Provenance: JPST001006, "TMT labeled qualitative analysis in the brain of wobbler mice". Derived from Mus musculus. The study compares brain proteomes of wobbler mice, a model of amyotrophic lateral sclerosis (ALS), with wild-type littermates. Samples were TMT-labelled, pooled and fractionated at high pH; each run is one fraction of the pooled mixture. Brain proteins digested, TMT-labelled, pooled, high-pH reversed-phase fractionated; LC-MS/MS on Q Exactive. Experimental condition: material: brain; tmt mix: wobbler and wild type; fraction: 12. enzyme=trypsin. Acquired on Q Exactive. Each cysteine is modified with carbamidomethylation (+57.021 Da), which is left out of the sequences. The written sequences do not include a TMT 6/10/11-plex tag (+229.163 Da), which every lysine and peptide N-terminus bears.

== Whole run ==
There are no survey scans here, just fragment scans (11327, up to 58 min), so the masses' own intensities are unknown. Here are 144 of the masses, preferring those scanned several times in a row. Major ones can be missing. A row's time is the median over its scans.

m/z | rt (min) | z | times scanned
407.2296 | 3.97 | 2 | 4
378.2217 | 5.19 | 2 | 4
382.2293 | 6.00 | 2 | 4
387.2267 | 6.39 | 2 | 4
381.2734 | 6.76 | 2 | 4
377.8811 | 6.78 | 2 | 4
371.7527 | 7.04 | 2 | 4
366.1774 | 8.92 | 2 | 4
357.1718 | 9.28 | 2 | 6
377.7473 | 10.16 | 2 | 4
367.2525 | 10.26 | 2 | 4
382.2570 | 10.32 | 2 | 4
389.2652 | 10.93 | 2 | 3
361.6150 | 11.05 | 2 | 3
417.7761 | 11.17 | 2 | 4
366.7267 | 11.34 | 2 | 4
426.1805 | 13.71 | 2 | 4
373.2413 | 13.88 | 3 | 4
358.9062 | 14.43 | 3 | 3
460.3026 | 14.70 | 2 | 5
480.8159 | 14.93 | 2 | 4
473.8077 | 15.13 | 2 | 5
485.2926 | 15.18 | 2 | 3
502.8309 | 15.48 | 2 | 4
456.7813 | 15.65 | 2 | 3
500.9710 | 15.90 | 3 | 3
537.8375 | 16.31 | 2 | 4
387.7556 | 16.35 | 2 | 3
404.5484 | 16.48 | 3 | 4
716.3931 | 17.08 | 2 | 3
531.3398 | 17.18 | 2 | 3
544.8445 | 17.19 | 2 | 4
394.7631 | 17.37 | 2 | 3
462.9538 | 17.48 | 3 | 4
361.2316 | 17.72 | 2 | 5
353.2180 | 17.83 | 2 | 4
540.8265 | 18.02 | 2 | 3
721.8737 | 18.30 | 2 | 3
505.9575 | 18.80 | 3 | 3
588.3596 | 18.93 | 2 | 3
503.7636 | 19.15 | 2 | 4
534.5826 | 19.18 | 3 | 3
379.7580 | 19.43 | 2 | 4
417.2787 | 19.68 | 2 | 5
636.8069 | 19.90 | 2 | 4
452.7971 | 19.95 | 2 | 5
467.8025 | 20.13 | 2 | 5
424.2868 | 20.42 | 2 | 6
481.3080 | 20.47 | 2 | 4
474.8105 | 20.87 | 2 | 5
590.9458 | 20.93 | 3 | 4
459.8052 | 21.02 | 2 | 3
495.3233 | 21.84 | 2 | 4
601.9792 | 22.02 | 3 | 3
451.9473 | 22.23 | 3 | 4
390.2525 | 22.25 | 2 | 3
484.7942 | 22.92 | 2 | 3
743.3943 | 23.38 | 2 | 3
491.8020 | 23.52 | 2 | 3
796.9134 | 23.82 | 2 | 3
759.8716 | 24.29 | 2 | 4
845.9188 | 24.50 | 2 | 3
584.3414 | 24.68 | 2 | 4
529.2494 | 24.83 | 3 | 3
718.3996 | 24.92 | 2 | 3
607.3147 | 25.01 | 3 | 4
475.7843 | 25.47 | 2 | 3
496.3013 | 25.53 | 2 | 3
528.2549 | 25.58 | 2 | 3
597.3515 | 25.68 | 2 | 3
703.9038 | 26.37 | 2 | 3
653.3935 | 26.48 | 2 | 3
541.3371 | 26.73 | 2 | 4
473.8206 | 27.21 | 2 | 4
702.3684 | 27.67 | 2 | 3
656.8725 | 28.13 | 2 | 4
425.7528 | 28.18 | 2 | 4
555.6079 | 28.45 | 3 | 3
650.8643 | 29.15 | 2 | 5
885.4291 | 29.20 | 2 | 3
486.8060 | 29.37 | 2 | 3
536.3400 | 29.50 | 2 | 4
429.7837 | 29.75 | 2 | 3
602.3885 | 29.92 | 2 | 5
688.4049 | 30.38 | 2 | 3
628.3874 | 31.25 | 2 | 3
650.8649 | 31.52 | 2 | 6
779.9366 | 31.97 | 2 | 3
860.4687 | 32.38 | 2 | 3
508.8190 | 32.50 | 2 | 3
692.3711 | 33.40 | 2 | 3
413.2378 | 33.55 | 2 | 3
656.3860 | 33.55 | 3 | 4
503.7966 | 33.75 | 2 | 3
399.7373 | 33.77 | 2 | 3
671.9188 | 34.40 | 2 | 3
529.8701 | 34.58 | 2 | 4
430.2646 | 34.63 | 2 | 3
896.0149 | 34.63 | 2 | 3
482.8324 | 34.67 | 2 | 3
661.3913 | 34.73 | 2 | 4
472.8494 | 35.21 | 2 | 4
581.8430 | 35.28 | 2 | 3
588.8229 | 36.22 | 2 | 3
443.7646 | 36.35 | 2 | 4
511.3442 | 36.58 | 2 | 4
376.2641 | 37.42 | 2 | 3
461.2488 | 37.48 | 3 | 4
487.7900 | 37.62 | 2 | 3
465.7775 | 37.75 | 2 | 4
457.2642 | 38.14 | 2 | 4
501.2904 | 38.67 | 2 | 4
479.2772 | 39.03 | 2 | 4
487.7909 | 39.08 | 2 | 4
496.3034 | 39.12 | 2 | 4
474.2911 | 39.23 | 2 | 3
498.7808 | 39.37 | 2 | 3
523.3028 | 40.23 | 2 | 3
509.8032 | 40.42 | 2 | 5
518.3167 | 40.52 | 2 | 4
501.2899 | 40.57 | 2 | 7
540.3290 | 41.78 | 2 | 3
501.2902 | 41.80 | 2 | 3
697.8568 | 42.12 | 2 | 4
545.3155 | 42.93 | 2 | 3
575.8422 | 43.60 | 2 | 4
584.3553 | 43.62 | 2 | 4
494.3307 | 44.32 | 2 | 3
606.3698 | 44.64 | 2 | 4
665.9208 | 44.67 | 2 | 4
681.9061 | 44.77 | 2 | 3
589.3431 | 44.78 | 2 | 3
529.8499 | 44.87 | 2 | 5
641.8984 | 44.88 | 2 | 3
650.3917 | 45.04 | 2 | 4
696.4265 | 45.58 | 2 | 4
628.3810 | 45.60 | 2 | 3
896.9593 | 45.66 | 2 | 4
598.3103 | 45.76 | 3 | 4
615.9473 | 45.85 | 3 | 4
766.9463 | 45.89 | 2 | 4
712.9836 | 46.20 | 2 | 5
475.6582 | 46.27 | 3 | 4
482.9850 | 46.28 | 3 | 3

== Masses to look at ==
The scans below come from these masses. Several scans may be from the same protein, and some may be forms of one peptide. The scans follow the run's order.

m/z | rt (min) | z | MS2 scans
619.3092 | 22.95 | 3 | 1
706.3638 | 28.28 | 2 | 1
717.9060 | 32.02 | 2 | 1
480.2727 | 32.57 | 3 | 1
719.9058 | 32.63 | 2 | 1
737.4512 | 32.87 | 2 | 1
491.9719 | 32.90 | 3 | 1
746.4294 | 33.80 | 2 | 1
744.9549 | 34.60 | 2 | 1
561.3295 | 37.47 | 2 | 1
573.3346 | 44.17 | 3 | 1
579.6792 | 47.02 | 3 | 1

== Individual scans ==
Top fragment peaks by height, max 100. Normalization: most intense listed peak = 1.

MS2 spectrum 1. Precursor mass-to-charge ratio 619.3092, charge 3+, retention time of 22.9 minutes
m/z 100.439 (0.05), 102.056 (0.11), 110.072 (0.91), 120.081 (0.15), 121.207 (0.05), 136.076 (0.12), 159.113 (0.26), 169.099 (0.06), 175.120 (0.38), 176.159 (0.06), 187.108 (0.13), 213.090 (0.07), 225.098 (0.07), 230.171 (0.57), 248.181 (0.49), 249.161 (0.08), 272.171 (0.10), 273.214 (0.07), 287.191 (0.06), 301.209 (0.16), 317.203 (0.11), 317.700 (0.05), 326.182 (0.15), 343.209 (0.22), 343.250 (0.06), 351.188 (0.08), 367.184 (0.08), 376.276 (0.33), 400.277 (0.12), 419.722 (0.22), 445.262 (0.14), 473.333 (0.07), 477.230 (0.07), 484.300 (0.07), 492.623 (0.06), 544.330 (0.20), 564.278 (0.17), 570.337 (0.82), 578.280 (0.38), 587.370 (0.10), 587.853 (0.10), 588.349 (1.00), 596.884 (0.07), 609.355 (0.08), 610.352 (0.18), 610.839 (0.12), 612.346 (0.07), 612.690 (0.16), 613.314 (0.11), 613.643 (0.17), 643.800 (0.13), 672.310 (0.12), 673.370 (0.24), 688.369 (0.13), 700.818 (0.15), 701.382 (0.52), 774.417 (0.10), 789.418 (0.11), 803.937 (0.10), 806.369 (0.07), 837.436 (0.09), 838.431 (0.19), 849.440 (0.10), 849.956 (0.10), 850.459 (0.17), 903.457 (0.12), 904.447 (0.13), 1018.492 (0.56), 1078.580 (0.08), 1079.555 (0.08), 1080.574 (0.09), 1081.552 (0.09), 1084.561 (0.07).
Fragment annotation: 102.056 -> imm. E, 110.072 -> imm. H, 169.099 -> int PA, 175.120 -> y1, 230.171 -> intact tag, 287.191 -> b1, 326.182 -> y3-17, 343.209 -> y3, 351.188 -> y7^2+, 419.722 -> y8^2+, 445.262 -> b3, 477.230 -> y9^2+, 544.330 -> b4, 570.337 -> y6, 578.280 -> b9^2+, 613.314 -> parent-18^3+, 613.643 -> parent-17^3+, 643.800 -> b10^2+, 672.310 -> b11^2+, 673.370 -> b5, 700.818 -> b12^2+, 701.382 -> y7, 774.417 -> b6, 838.431 -> y8, 903.457 -> b7, 1018.492 -> b8
Peptide: GGTVETEDHMGGIPAR
Conf.: very strong
Close rivals: nothing close
Source protein: Phosphatidylinositol 4-phosphate 5-kinase type-1 alpha (Pip5k1a, P70182)

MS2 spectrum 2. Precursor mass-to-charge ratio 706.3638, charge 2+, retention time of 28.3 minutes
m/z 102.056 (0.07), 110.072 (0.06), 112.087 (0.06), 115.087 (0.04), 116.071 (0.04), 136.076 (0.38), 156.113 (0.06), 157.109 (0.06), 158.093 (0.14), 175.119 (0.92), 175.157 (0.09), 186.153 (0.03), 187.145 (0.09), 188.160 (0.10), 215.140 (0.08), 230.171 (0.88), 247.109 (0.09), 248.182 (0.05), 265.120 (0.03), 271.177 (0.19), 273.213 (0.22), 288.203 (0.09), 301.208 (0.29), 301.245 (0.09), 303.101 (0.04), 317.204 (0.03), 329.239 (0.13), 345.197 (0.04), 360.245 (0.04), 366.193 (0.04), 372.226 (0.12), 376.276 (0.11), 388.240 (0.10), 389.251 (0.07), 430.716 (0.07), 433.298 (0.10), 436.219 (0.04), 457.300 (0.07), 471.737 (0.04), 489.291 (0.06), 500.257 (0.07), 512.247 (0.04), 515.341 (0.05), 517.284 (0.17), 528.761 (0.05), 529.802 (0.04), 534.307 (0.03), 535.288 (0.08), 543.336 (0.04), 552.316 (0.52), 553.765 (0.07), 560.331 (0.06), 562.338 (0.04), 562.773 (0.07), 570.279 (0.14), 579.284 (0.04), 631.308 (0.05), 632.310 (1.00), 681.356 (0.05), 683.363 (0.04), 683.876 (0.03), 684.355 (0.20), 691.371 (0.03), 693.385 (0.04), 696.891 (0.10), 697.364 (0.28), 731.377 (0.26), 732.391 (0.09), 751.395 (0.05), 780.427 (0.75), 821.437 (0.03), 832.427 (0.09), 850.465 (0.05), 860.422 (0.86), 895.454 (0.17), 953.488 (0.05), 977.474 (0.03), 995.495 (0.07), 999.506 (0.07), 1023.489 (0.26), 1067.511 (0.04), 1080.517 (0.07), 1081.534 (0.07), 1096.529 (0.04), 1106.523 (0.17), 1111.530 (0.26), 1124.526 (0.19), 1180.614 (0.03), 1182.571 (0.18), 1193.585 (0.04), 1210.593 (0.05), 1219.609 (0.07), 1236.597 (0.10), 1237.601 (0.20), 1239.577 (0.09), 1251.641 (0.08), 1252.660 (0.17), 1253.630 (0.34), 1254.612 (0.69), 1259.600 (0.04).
Fragment annotation: 102.056 -> imm. E, 112.087 -> imm. R-17, 136.076 -> imm. Y, 157.109 -> y1-18, 158.093 -> y1-17, 175.119 -> y1, 187.145 -> int TL-28, 215.140 -> int TL, 230.171 -> intact tag, 247.109 -> int YT-18, 265.120 -> int YT, 271.177 -> y2-17, 273.213 -> a1, 288.203 -> y2, 301.208 -> b1, 360.245 -> a2, 372.226 -> y3-17, 388.240 -> b2, 389.251 -> y3, 489.291 -> a3, 517.284 -> b3, 534.307 -> y4-18, 535.288 -> y4-17, 552.316 -> y4, 632.310 -> b4, 681.356 -> y5, 697.364 -> parent-18^2+, 731.377 -> b5, 780.427 -> y6, 832.427 -> a6, 860.422 -> b6, 895.454 -> y7, 995.495 -> a7, 1023.489 -> b7, 1106.523 -> b8-18, 1111.530 -> y9, 1124.526 -> b8, 1219.609 -> b9-18
Peptide: ASEDVEYTLR
Conf.: very strong
Close rivals: nothing close
Source protein: Proton myo-inositol cotransporter (Slc2a13, Q3UHK1)

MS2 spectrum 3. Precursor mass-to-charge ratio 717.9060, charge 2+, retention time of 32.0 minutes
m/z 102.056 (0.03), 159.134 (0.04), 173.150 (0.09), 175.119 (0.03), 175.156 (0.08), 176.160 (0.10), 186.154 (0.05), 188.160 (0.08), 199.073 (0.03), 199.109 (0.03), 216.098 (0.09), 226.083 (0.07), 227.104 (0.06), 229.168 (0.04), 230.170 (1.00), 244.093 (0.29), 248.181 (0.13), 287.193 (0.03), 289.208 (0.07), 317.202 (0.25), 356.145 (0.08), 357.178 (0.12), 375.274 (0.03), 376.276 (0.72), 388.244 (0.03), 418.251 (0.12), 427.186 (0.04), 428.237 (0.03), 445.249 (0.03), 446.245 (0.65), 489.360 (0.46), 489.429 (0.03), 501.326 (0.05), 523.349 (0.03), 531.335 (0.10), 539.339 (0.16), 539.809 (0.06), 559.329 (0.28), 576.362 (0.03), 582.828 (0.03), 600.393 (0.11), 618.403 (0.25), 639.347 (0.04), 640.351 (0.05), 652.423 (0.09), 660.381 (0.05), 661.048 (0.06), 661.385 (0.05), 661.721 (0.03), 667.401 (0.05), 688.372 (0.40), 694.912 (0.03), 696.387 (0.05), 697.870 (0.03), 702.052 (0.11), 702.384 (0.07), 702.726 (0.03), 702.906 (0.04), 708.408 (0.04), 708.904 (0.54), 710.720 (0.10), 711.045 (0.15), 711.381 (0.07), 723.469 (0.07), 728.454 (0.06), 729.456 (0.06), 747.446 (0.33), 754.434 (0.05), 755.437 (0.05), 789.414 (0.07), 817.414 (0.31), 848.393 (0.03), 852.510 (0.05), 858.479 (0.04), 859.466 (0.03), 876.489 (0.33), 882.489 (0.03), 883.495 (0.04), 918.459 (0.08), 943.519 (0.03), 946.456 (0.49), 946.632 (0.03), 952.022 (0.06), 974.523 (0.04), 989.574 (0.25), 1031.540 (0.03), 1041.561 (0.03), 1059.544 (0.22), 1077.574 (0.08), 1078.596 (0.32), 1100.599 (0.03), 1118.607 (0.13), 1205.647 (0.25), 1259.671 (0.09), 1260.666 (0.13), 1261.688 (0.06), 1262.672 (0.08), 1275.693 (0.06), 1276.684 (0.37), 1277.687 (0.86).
Fragment annotation: 102.056 -> imm. E, 230.170 -> intact tag, 289.208 -> a1, 317.202 -> b1, 376.276 -> y1, 418.251 -> a2, 428.237 -> b2-18, 446.245 -> b2, 489.360 -> y2, 531.335 -> a3, 559.329 -> b3, 600.393 -> y3-18, 618.403 -> y3, 660.381 -> a4, 688.372 -> b4, 708.904 -> parent-18^2+, 747.446 -> y4, 789.414 -> a5, 817.414 -> b5, 858.479 -> y5-18, 859.466 -> y5-17, 876.489 -> y5, 918.459 -> a6, 946.456 -> b6, 989.574 -> y6, 1031.540 -> a7, 1059.544 -> b7, 1100.599 -> y7-18, 1118.607 -> y7
Peptide: SELEEELK
Conf.: strong
Close rivals: SEIEEELK - very weak
I/L variants: identical fragment masses.
Source protein: Tropomyosin alpha-3 chain (Tpm3, P21107) (or a close relative)

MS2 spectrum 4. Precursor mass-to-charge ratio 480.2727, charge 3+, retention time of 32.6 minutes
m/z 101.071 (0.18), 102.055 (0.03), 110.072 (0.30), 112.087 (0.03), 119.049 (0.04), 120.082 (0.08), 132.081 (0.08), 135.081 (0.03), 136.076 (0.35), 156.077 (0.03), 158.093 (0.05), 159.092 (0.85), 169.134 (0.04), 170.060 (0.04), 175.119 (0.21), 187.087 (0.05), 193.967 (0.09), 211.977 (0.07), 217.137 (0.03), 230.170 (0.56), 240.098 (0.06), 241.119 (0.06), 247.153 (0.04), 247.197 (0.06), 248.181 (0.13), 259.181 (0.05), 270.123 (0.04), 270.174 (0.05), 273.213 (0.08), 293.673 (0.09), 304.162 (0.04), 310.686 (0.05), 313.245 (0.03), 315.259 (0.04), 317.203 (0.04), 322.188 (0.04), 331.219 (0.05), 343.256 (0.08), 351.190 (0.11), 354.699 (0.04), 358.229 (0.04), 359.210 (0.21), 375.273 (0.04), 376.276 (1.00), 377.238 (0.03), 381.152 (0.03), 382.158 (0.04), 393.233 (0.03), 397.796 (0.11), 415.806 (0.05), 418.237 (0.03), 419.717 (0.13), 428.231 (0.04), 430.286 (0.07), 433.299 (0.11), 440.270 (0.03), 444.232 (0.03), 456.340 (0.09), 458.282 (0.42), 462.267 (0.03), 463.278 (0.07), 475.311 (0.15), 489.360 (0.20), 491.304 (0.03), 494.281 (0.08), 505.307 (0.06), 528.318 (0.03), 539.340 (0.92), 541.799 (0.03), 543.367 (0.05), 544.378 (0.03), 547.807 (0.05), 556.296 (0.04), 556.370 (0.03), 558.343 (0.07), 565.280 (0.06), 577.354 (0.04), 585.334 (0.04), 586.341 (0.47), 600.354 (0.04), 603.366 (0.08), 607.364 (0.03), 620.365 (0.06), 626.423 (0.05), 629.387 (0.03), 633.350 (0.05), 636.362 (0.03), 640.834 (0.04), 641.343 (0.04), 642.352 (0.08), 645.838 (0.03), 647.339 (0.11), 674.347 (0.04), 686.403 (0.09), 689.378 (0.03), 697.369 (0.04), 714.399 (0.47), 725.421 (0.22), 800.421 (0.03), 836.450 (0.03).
Fragment annotation: 101.071 -> imm. Q, 102.055 -> imm. E, 136.076 -> imm. Y, 159.092 -> imm. W, 230.170 -> intact tag, 270.174 -> y2^2+, 331.219 -> a1, 354.699 -> y3-17^2+, 359.210 -> b1, 376.276 -> y1, 430.286 -> a2, 440.270 -> b2-18, 458.282 -> b2, 539.340 -> y2, 558.343 -> a3, 586.341 -> b3, 686.403 -> a4, 697.369 -> b4-17, 714.399 -> b4, 725.421 -> y3, 836.450 -> y4-17
Peptide: EVQQWYK
Conf.: very strong
Close rivals: nothing close
Source protein: Neuronal calcium sensor 1 (Ncs1, Q8BNY6)

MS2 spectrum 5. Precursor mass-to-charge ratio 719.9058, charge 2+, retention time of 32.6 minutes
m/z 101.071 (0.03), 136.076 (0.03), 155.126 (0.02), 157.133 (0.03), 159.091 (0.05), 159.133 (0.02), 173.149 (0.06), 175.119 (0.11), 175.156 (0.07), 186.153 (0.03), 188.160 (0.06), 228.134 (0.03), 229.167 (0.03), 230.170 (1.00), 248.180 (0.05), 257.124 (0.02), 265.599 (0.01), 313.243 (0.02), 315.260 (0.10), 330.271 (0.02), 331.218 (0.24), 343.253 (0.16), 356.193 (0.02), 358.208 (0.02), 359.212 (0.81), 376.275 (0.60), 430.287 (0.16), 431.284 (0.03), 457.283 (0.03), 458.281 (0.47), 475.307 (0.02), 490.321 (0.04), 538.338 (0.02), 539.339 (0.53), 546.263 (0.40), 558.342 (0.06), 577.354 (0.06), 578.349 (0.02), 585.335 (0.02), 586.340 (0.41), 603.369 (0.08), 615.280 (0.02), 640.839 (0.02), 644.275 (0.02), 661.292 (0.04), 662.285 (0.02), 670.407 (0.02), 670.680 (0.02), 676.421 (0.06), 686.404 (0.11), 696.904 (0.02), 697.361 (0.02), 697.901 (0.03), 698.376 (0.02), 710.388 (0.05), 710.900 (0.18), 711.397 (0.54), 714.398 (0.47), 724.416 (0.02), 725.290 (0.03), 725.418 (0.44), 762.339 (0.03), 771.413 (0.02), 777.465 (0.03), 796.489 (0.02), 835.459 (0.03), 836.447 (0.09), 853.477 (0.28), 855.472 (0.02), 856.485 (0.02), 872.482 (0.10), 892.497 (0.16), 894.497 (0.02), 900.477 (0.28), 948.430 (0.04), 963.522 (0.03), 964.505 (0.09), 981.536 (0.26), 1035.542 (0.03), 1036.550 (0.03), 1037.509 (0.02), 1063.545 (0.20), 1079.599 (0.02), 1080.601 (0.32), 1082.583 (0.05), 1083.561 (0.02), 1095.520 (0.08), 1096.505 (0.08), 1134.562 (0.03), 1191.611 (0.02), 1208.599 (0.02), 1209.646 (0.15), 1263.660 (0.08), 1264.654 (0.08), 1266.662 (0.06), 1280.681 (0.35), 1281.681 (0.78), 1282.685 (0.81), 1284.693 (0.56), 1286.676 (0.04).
Same neutral mass as scan 4, at another charge and at about the same time. Recurring here: that scan's b1, b2, b3, b4, y1, y2 and y3.
Fragment annotation: 101.071 -> imm. Q, 136.076 -> imm. Y, 159.091 -> imm. W, 228.134 -> int VQ, 230.170 -> intact tag, 257.124 -> int QQ, 331.218 -> a1, 356.193 -> int VQQ, 359.212 -> b1, 376.275 -> y1, 430.287 -> a2, 458.281 -> b2, 539.339 -> y2, 558.342 -> a3, 586.340 -> b3, 686.404 -> a4, 710.900 -> parent-18^2+, 711.397 -> parent-17^2+, 714.398 -> b4, 725.418 -> y3, 836.447 -> y4-17, 853.477 -> y4, 872.482 -> a5, 900.477 -> b5, 964.505 -> y5-17, 981.536 -> y5, 1035.542 -> a6, 1036.550 -> a6 13C, 1063.545 -> b6, 1080.601 -> y6
Peptide: EVQQWYK
Conf.: very strong
Close rivals: nothing close
Source protein: Neuronal calcium sensor 1 (Ncs1, Q8BNY6)

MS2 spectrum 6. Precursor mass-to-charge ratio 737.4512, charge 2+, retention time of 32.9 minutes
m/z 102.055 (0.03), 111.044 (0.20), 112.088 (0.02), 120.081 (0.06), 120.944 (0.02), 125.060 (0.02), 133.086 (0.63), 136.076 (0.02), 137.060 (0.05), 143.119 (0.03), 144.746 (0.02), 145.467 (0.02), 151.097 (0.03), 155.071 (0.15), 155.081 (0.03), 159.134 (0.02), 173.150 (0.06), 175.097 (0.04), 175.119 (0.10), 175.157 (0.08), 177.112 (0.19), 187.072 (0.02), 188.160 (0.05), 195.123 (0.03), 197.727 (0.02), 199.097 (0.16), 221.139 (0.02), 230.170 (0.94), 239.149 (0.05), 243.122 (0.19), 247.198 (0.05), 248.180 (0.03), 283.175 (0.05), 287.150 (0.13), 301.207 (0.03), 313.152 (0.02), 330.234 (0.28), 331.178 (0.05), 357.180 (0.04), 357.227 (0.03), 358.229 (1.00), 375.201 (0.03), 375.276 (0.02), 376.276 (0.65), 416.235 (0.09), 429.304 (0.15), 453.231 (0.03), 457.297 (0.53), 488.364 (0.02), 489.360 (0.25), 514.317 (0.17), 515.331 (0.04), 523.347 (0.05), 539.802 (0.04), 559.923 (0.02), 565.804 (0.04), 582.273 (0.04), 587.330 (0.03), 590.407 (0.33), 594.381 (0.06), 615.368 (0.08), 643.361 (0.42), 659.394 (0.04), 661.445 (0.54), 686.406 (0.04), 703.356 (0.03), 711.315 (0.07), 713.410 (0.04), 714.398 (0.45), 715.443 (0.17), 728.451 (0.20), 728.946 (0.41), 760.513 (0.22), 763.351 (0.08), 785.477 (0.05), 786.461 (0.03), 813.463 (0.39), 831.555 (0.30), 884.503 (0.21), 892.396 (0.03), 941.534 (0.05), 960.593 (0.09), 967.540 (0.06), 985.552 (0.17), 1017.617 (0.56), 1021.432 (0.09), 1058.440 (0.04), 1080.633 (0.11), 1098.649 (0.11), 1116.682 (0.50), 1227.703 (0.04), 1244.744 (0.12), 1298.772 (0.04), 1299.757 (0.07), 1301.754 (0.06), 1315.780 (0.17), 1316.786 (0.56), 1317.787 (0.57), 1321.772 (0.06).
Fragment annotation: 102.055 -> imm. E, 187.072 -> int GE, 230.170 -> intact tag, 330.234 -> a1, 357.180 -> int VGEA, 358.229 -> b1, 376.276 -> y1, 429.304 -> a2, 457.297 -> b2, 489.360 -> y2, 514.317 -> b3, 590.407 -> y3, 615.368 -> a4, 643.361 -> b4, 661.445 -> y4, 686.406 -> a5, 714.398 -> b5, 728.451 -> parent-18^2+, 728.946 -> parent-17^2+, 760.513 -> y5, 785.477 -> a6, 813.463 -> b6, 831.555 -> y6, 884.503 -> b7, 960.593 -> y7, 967.540 -> b8-18, 985.552 -> b8, 1017.617 -> y8, 1080.633 -> b9-18, 1116.682 -> y9
Peptide: QVGEAVATLK
Conf.: very strong
Close rivals: nothing close
Source protein: Sickle tail protein (Skt, A2AQ25)
Probable second peptide in the scan: ADMTDEEFMR (2+), giving 175.119 -> y1, 416.235 -> b2, 453.231 -> y3, 582.273 -> y4, 711.315 -> y5, 763.351 -> b5, 892.396 -> b6, 1021.432 -> b7

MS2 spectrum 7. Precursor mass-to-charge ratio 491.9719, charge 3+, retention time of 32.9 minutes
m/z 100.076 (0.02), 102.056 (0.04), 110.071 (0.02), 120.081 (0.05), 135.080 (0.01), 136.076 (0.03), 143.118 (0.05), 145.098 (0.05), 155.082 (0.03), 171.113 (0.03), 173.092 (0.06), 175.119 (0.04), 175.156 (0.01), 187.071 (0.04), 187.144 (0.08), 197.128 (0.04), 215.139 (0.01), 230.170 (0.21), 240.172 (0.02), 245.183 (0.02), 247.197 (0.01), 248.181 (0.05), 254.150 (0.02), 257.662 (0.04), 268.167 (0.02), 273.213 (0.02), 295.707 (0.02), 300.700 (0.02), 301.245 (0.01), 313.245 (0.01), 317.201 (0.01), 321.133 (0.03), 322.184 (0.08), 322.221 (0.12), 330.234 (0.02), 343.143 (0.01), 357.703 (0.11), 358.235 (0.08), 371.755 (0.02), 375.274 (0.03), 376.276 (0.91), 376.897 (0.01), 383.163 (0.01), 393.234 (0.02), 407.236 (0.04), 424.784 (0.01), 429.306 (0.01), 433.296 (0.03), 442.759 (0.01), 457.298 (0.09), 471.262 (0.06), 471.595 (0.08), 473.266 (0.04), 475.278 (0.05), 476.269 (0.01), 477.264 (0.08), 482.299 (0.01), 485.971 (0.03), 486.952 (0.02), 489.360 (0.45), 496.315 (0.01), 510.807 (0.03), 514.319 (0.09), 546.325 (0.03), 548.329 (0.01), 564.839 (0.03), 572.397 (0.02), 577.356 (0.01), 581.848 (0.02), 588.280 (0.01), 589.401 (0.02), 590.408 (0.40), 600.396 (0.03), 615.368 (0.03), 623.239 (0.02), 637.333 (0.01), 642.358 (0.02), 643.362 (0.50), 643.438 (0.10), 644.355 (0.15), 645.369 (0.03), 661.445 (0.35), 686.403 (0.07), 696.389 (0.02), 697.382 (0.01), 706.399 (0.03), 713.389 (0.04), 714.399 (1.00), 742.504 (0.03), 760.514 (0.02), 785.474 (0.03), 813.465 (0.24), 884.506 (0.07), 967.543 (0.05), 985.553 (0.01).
Same neutral mass as scan 6, at another charge and at about the same time. Recurring here: scan 6's b6, b7, b8, y1, y2, y3, y4 and y5.
Fragment annotation: 102.056 -> imm. E, 143.118 -> int AV-28, 145.098 -> int AT-28, 155.082 -> int AT-18, 171.113 -> int AV, 173.092 -> int AT, 187.071 -> int GE, 187.144 -> int TL-28, 197.128 -> int TL-18, 215.139 -> int TL, 230.170 -> intact tag, 245.183 -> y2^2+, 295.707 -> y3^2+, 322.221 -> y4-18^2+, 330.234 -> a1, 371.755 -> y5-18^2+, 376.276 -> y1, 429.306 -> a2, 457.298 -> b2, 485.971 -> parent-18^3+, 489.360 -> y2, 514.319 -> b3, 572.397 -> y3-18, 590.408 -> y3, 615.368 -> a4, 643.362 -> b4, 643.438 -> y4-18, 661.445 -> y4, 686.403 -> a5, 696.389 -> b5-18, 714.399 -> b5, 742.504 -> y5-18, 760.514 -> y5, 785.474 -> a6, 813.465 -> b6, 884.506 -> b7, 967.543 -> b8-18, 985.553 -> b8
Peptide: QVGEAVATLK
Conf.: very strong
Close rivals: nothing close
Source protein: Sickle tail protein (Skt, A2AQ25)

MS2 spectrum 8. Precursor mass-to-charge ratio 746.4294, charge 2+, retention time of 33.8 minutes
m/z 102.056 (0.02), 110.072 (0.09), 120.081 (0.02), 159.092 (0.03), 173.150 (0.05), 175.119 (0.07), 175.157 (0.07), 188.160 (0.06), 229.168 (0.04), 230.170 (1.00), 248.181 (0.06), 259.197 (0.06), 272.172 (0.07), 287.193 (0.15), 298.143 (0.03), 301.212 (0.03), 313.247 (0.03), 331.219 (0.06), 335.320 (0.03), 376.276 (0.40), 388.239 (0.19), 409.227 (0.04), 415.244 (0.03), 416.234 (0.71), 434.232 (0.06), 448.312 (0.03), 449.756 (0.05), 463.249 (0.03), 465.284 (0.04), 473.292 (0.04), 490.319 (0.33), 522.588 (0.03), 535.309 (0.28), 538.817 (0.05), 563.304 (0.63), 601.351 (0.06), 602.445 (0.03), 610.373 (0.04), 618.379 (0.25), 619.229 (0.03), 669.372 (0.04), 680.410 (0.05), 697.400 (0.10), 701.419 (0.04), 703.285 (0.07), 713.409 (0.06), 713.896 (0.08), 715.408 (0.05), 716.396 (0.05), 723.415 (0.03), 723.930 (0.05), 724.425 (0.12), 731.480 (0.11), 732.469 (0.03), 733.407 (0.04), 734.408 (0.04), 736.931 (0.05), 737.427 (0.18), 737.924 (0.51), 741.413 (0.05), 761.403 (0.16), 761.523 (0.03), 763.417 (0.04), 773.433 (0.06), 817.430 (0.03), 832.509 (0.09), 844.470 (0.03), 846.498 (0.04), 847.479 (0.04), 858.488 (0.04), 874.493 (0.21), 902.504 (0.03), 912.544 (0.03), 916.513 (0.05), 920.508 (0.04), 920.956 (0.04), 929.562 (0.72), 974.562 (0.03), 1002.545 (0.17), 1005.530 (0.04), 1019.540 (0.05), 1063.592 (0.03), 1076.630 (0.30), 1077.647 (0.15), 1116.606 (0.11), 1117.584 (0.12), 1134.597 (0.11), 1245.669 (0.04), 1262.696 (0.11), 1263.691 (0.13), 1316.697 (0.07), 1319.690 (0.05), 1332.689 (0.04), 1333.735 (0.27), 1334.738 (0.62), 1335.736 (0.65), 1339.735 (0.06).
Fragment annotation: 102.056 -> imm. E, 120.081 -> imm. F, 230.170 -> intact tag, 259.197 -> a1, 287.193 -> b1, 376.276 -> y1, 388.239 -> a2, 416.234 -> b2, 465.284 -> y6^2+, 473.292 -> y2-17, 490.319 -> y2, 535.309 -> a3, 538.817 -> y7^2+, 563.304 -> b3, 601.351 -> y3-17, 618.379 -> y3, 733.407 -> a5, 737.427 -> parent-18^2+, 737.924 -> parent-17^2+, 761.403 -> b5, 832.509 -> y5, 846.498 -> a6, 874.493 -> b6, 912.544 -> y6-17, 929.562 -> y6, 1002.545 -> b7, 1076.630 -> y7
Peptide: GEFPTLQNK
Conf.: very strong
Close rivals: nothing close
Source protein: Sickle tail protein (Skt, A2AQ25)

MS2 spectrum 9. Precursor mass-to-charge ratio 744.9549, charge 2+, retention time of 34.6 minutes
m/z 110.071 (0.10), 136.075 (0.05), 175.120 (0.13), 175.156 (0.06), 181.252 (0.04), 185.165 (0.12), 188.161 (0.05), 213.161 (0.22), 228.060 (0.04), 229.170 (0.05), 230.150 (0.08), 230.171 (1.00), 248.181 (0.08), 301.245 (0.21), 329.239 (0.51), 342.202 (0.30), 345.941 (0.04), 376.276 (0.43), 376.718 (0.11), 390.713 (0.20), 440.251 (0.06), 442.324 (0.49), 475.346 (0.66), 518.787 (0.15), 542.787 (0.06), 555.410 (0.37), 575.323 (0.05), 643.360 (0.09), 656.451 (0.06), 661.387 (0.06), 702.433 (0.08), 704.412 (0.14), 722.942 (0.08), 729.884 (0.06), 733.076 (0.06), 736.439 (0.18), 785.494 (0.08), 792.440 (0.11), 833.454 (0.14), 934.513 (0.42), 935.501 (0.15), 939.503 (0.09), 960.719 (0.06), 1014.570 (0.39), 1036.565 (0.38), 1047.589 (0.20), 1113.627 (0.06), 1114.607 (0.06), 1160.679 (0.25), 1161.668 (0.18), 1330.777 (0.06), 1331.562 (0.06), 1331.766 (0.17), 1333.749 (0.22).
Fragment annotation: 230.171 -> intact tag, 301.245 -> a1, 329.239 -> b1, 376.276 -> y1, 442.324 -> b2, 475.346 -> y2, 555.410 -> b3, 656.451 -> b4, 704.412 -> y4, 736.439 -> parent-17^2+, 785.494 -> b5, 833.454 -> y5, 934.513 -> y6, 1014.570 -> b7, 1047.589 -> y7, 1113.627 -> b8, 1160.679 -> y8
Peptide: VLITENDVK
Conf.: very strong
Close rivals: nothing close
Source protein: ATPase WRNIP1 (Wrnip1, Q91XU0)

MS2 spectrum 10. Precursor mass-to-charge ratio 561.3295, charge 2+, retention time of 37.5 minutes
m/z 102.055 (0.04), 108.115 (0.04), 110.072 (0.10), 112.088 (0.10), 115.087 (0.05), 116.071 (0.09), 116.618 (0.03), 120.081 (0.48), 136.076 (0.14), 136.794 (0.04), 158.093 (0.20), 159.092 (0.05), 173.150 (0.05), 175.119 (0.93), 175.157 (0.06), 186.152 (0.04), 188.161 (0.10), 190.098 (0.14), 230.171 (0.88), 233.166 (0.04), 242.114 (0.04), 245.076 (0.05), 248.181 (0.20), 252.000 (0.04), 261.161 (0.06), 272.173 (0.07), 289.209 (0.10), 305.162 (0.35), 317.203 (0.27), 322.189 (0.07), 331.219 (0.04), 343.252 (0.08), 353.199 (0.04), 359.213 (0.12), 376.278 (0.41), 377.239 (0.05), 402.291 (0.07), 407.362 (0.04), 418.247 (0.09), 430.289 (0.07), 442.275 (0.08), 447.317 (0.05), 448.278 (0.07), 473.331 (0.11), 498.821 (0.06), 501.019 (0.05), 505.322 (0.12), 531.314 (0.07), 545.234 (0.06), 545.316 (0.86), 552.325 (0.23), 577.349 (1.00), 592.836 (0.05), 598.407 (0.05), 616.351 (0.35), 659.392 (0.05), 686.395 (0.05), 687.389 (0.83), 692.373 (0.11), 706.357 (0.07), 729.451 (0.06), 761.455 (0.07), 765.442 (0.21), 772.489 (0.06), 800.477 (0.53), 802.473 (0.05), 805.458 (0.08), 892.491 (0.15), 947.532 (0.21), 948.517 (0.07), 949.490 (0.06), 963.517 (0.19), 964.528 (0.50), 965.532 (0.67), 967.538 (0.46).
Fragment annotation: 112.088 -> imm. R-17, 120.081 -> imm. F, 158.093 -> y1-17, 175.119 -> y1, 230.171 -> intact tag, 233.166 -> int LF-28, 261.161 -> int LF, 289.209 -> a1, 305.162 -> y2-17, 317.203 -> b1, 322.189 -> y2, 402.291 -> a2, 418.247 -> y3-17, 430.289 -> b2, 545.316 -> b3, 552.325 -> parent-18^2+, 577.349 -> y5, 616.351 -> b4, 659.392 -> a5, 687.389 -> b5, 692.373 -> y6, 800.477 -> b6, 805.458 -> y7, 947.532 -> b7
Peptide: SIDAALFR
Conf.: very strong
Close rivals: nothing close
Source protein: Proline-rich transmembrane protein 3 (Prrt3, Q6PE13)

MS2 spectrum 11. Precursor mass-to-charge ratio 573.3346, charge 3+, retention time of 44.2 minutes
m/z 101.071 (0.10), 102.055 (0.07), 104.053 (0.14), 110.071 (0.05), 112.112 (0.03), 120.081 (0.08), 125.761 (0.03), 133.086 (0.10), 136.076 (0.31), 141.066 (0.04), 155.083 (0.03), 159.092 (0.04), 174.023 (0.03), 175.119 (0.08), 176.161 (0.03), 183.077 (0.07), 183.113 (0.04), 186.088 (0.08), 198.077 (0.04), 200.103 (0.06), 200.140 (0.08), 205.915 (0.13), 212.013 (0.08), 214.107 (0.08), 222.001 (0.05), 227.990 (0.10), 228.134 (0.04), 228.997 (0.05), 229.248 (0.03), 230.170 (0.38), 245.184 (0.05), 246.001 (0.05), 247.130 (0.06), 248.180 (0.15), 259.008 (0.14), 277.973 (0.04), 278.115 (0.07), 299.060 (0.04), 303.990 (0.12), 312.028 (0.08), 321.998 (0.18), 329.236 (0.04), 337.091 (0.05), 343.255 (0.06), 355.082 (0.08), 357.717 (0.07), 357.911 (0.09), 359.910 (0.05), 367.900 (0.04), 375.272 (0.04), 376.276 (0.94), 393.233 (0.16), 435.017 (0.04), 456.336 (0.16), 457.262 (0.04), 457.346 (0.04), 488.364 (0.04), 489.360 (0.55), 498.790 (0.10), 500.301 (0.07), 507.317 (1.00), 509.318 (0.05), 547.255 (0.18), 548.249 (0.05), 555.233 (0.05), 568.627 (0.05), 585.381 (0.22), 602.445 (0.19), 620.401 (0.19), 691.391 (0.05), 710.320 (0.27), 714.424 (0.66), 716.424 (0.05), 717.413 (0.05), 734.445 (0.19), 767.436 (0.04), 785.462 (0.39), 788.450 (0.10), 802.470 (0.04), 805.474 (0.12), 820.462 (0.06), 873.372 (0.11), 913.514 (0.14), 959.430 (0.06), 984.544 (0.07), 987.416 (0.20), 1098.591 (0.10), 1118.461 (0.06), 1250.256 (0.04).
Fragment annotation: 101.071 -> imm. Q, 102.055 -> imm. E, 104.053 -> imm. M, 186.088 -> int AN, 200.103 -> int AQ, 200.140 -> int NI-28, 228.134 -> int NI, 230.170 -> intact tag, 343.255 -> b1, 376.276 -> y1, 456.336 -> b2, 507.317 -> y2, 585.381 -> b3, 620.401 -> y3, 714.424 -> b4, 717.413 -> y4-17, 734.445 -> y4, 785.462 -> b5, 788.450 -> y5-17, 805.474 -> y5, 913.514 -> b6, 1098.591 -> b8
Peptide: LLEEAQANIMK
Conf.: very strong
Close rivals: nothing close
Source protein: Sickle tail protein (Skt, A2AQ25)

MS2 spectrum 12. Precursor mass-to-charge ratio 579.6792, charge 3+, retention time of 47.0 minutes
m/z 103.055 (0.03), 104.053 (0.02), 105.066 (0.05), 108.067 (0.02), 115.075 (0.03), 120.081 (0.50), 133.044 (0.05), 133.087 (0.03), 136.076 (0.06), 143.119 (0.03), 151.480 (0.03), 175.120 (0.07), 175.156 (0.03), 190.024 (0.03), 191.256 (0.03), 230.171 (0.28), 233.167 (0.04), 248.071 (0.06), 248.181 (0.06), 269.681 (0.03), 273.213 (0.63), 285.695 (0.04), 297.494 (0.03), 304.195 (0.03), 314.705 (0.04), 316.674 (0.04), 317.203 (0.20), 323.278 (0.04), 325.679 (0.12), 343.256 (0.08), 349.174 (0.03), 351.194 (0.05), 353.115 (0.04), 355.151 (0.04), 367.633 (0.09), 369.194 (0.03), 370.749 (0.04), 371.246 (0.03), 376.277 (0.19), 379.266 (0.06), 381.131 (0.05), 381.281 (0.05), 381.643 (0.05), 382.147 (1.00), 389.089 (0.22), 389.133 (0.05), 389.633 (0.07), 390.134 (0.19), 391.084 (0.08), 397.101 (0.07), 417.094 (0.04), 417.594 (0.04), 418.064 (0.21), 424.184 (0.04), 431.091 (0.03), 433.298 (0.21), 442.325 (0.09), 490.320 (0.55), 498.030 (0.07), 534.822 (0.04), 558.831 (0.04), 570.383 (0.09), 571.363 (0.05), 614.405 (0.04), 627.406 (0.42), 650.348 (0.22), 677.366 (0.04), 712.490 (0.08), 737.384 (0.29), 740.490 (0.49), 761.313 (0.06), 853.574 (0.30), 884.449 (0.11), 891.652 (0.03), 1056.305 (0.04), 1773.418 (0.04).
Fragment annotation: 120.081 -> imm. F, 133.044 -> imm. C(cam), 230.171 -> intact tag, 248.071 -> int SC, 325.679 -> y4^2+, 343.256 -> b1, 369.194 -> y5^2+, 376.277 -> y1, 433.298 -> y2, 442.325 -> b2, 490.320 -> y3, 570.383 -> b3, 627.406 -> b4, 650.348 -> y4, 712.490 -> a5, 737.384 -> y5, 740.490 -> b5, 853.574 -> b6, 884.449 -> y6
Peptide: LVQGILFSCGGK
Conf.: very strong
Close rivals: nothing close
Source protein: Long-chain-fatty-acid--CoA ligase 5 (Acsl5, Q8JZR0)

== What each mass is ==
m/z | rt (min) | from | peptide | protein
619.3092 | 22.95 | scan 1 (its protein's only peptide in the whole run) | GGTVETEDHMGGIPAR | Pip5k1a (rests on one peptide)
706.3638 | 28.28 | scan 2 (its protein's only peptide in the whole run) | ASEDVEYTLR | Slc2a13 (rests on one peptide)
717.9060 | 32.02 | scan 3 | SELEEELK | Tpm3 (or a close relative)
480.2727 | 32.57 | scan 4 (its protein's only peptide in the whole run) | EVQQWYK | Ncs1 (rests on one peptide)
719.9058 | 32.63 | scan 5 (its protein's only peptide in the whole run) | EVQQWYK | Ncs1 (rests on one peptide)
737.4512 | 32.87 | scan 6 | QVGEAVATLK | Skt
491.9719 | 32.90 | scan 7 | QVGEAVATLK | Skt
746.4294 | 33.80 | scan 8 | GEFPTLQNK | Skt
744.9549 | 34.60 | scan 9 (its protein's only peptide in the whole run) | VLITENDVK | Wrnip1 (rests on one peptide)
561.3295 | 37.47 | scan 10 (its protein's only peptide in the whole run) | SIDAALFR | Prrt3 (rests on one peptide)
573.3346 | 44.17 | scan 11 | LLEEAQANIMK | Skt
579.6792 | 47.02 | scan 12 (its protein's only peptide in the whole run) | LVQGILFSCGGK | Acsl5 (rests on one peptide)

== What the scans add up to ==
- Scans 6, 7, 8 and 11: 3 peptides of Sickle tail protein (Skt, A2AQ25). These scans cover residues 760-778 and 995-1005 of its 1946 residues.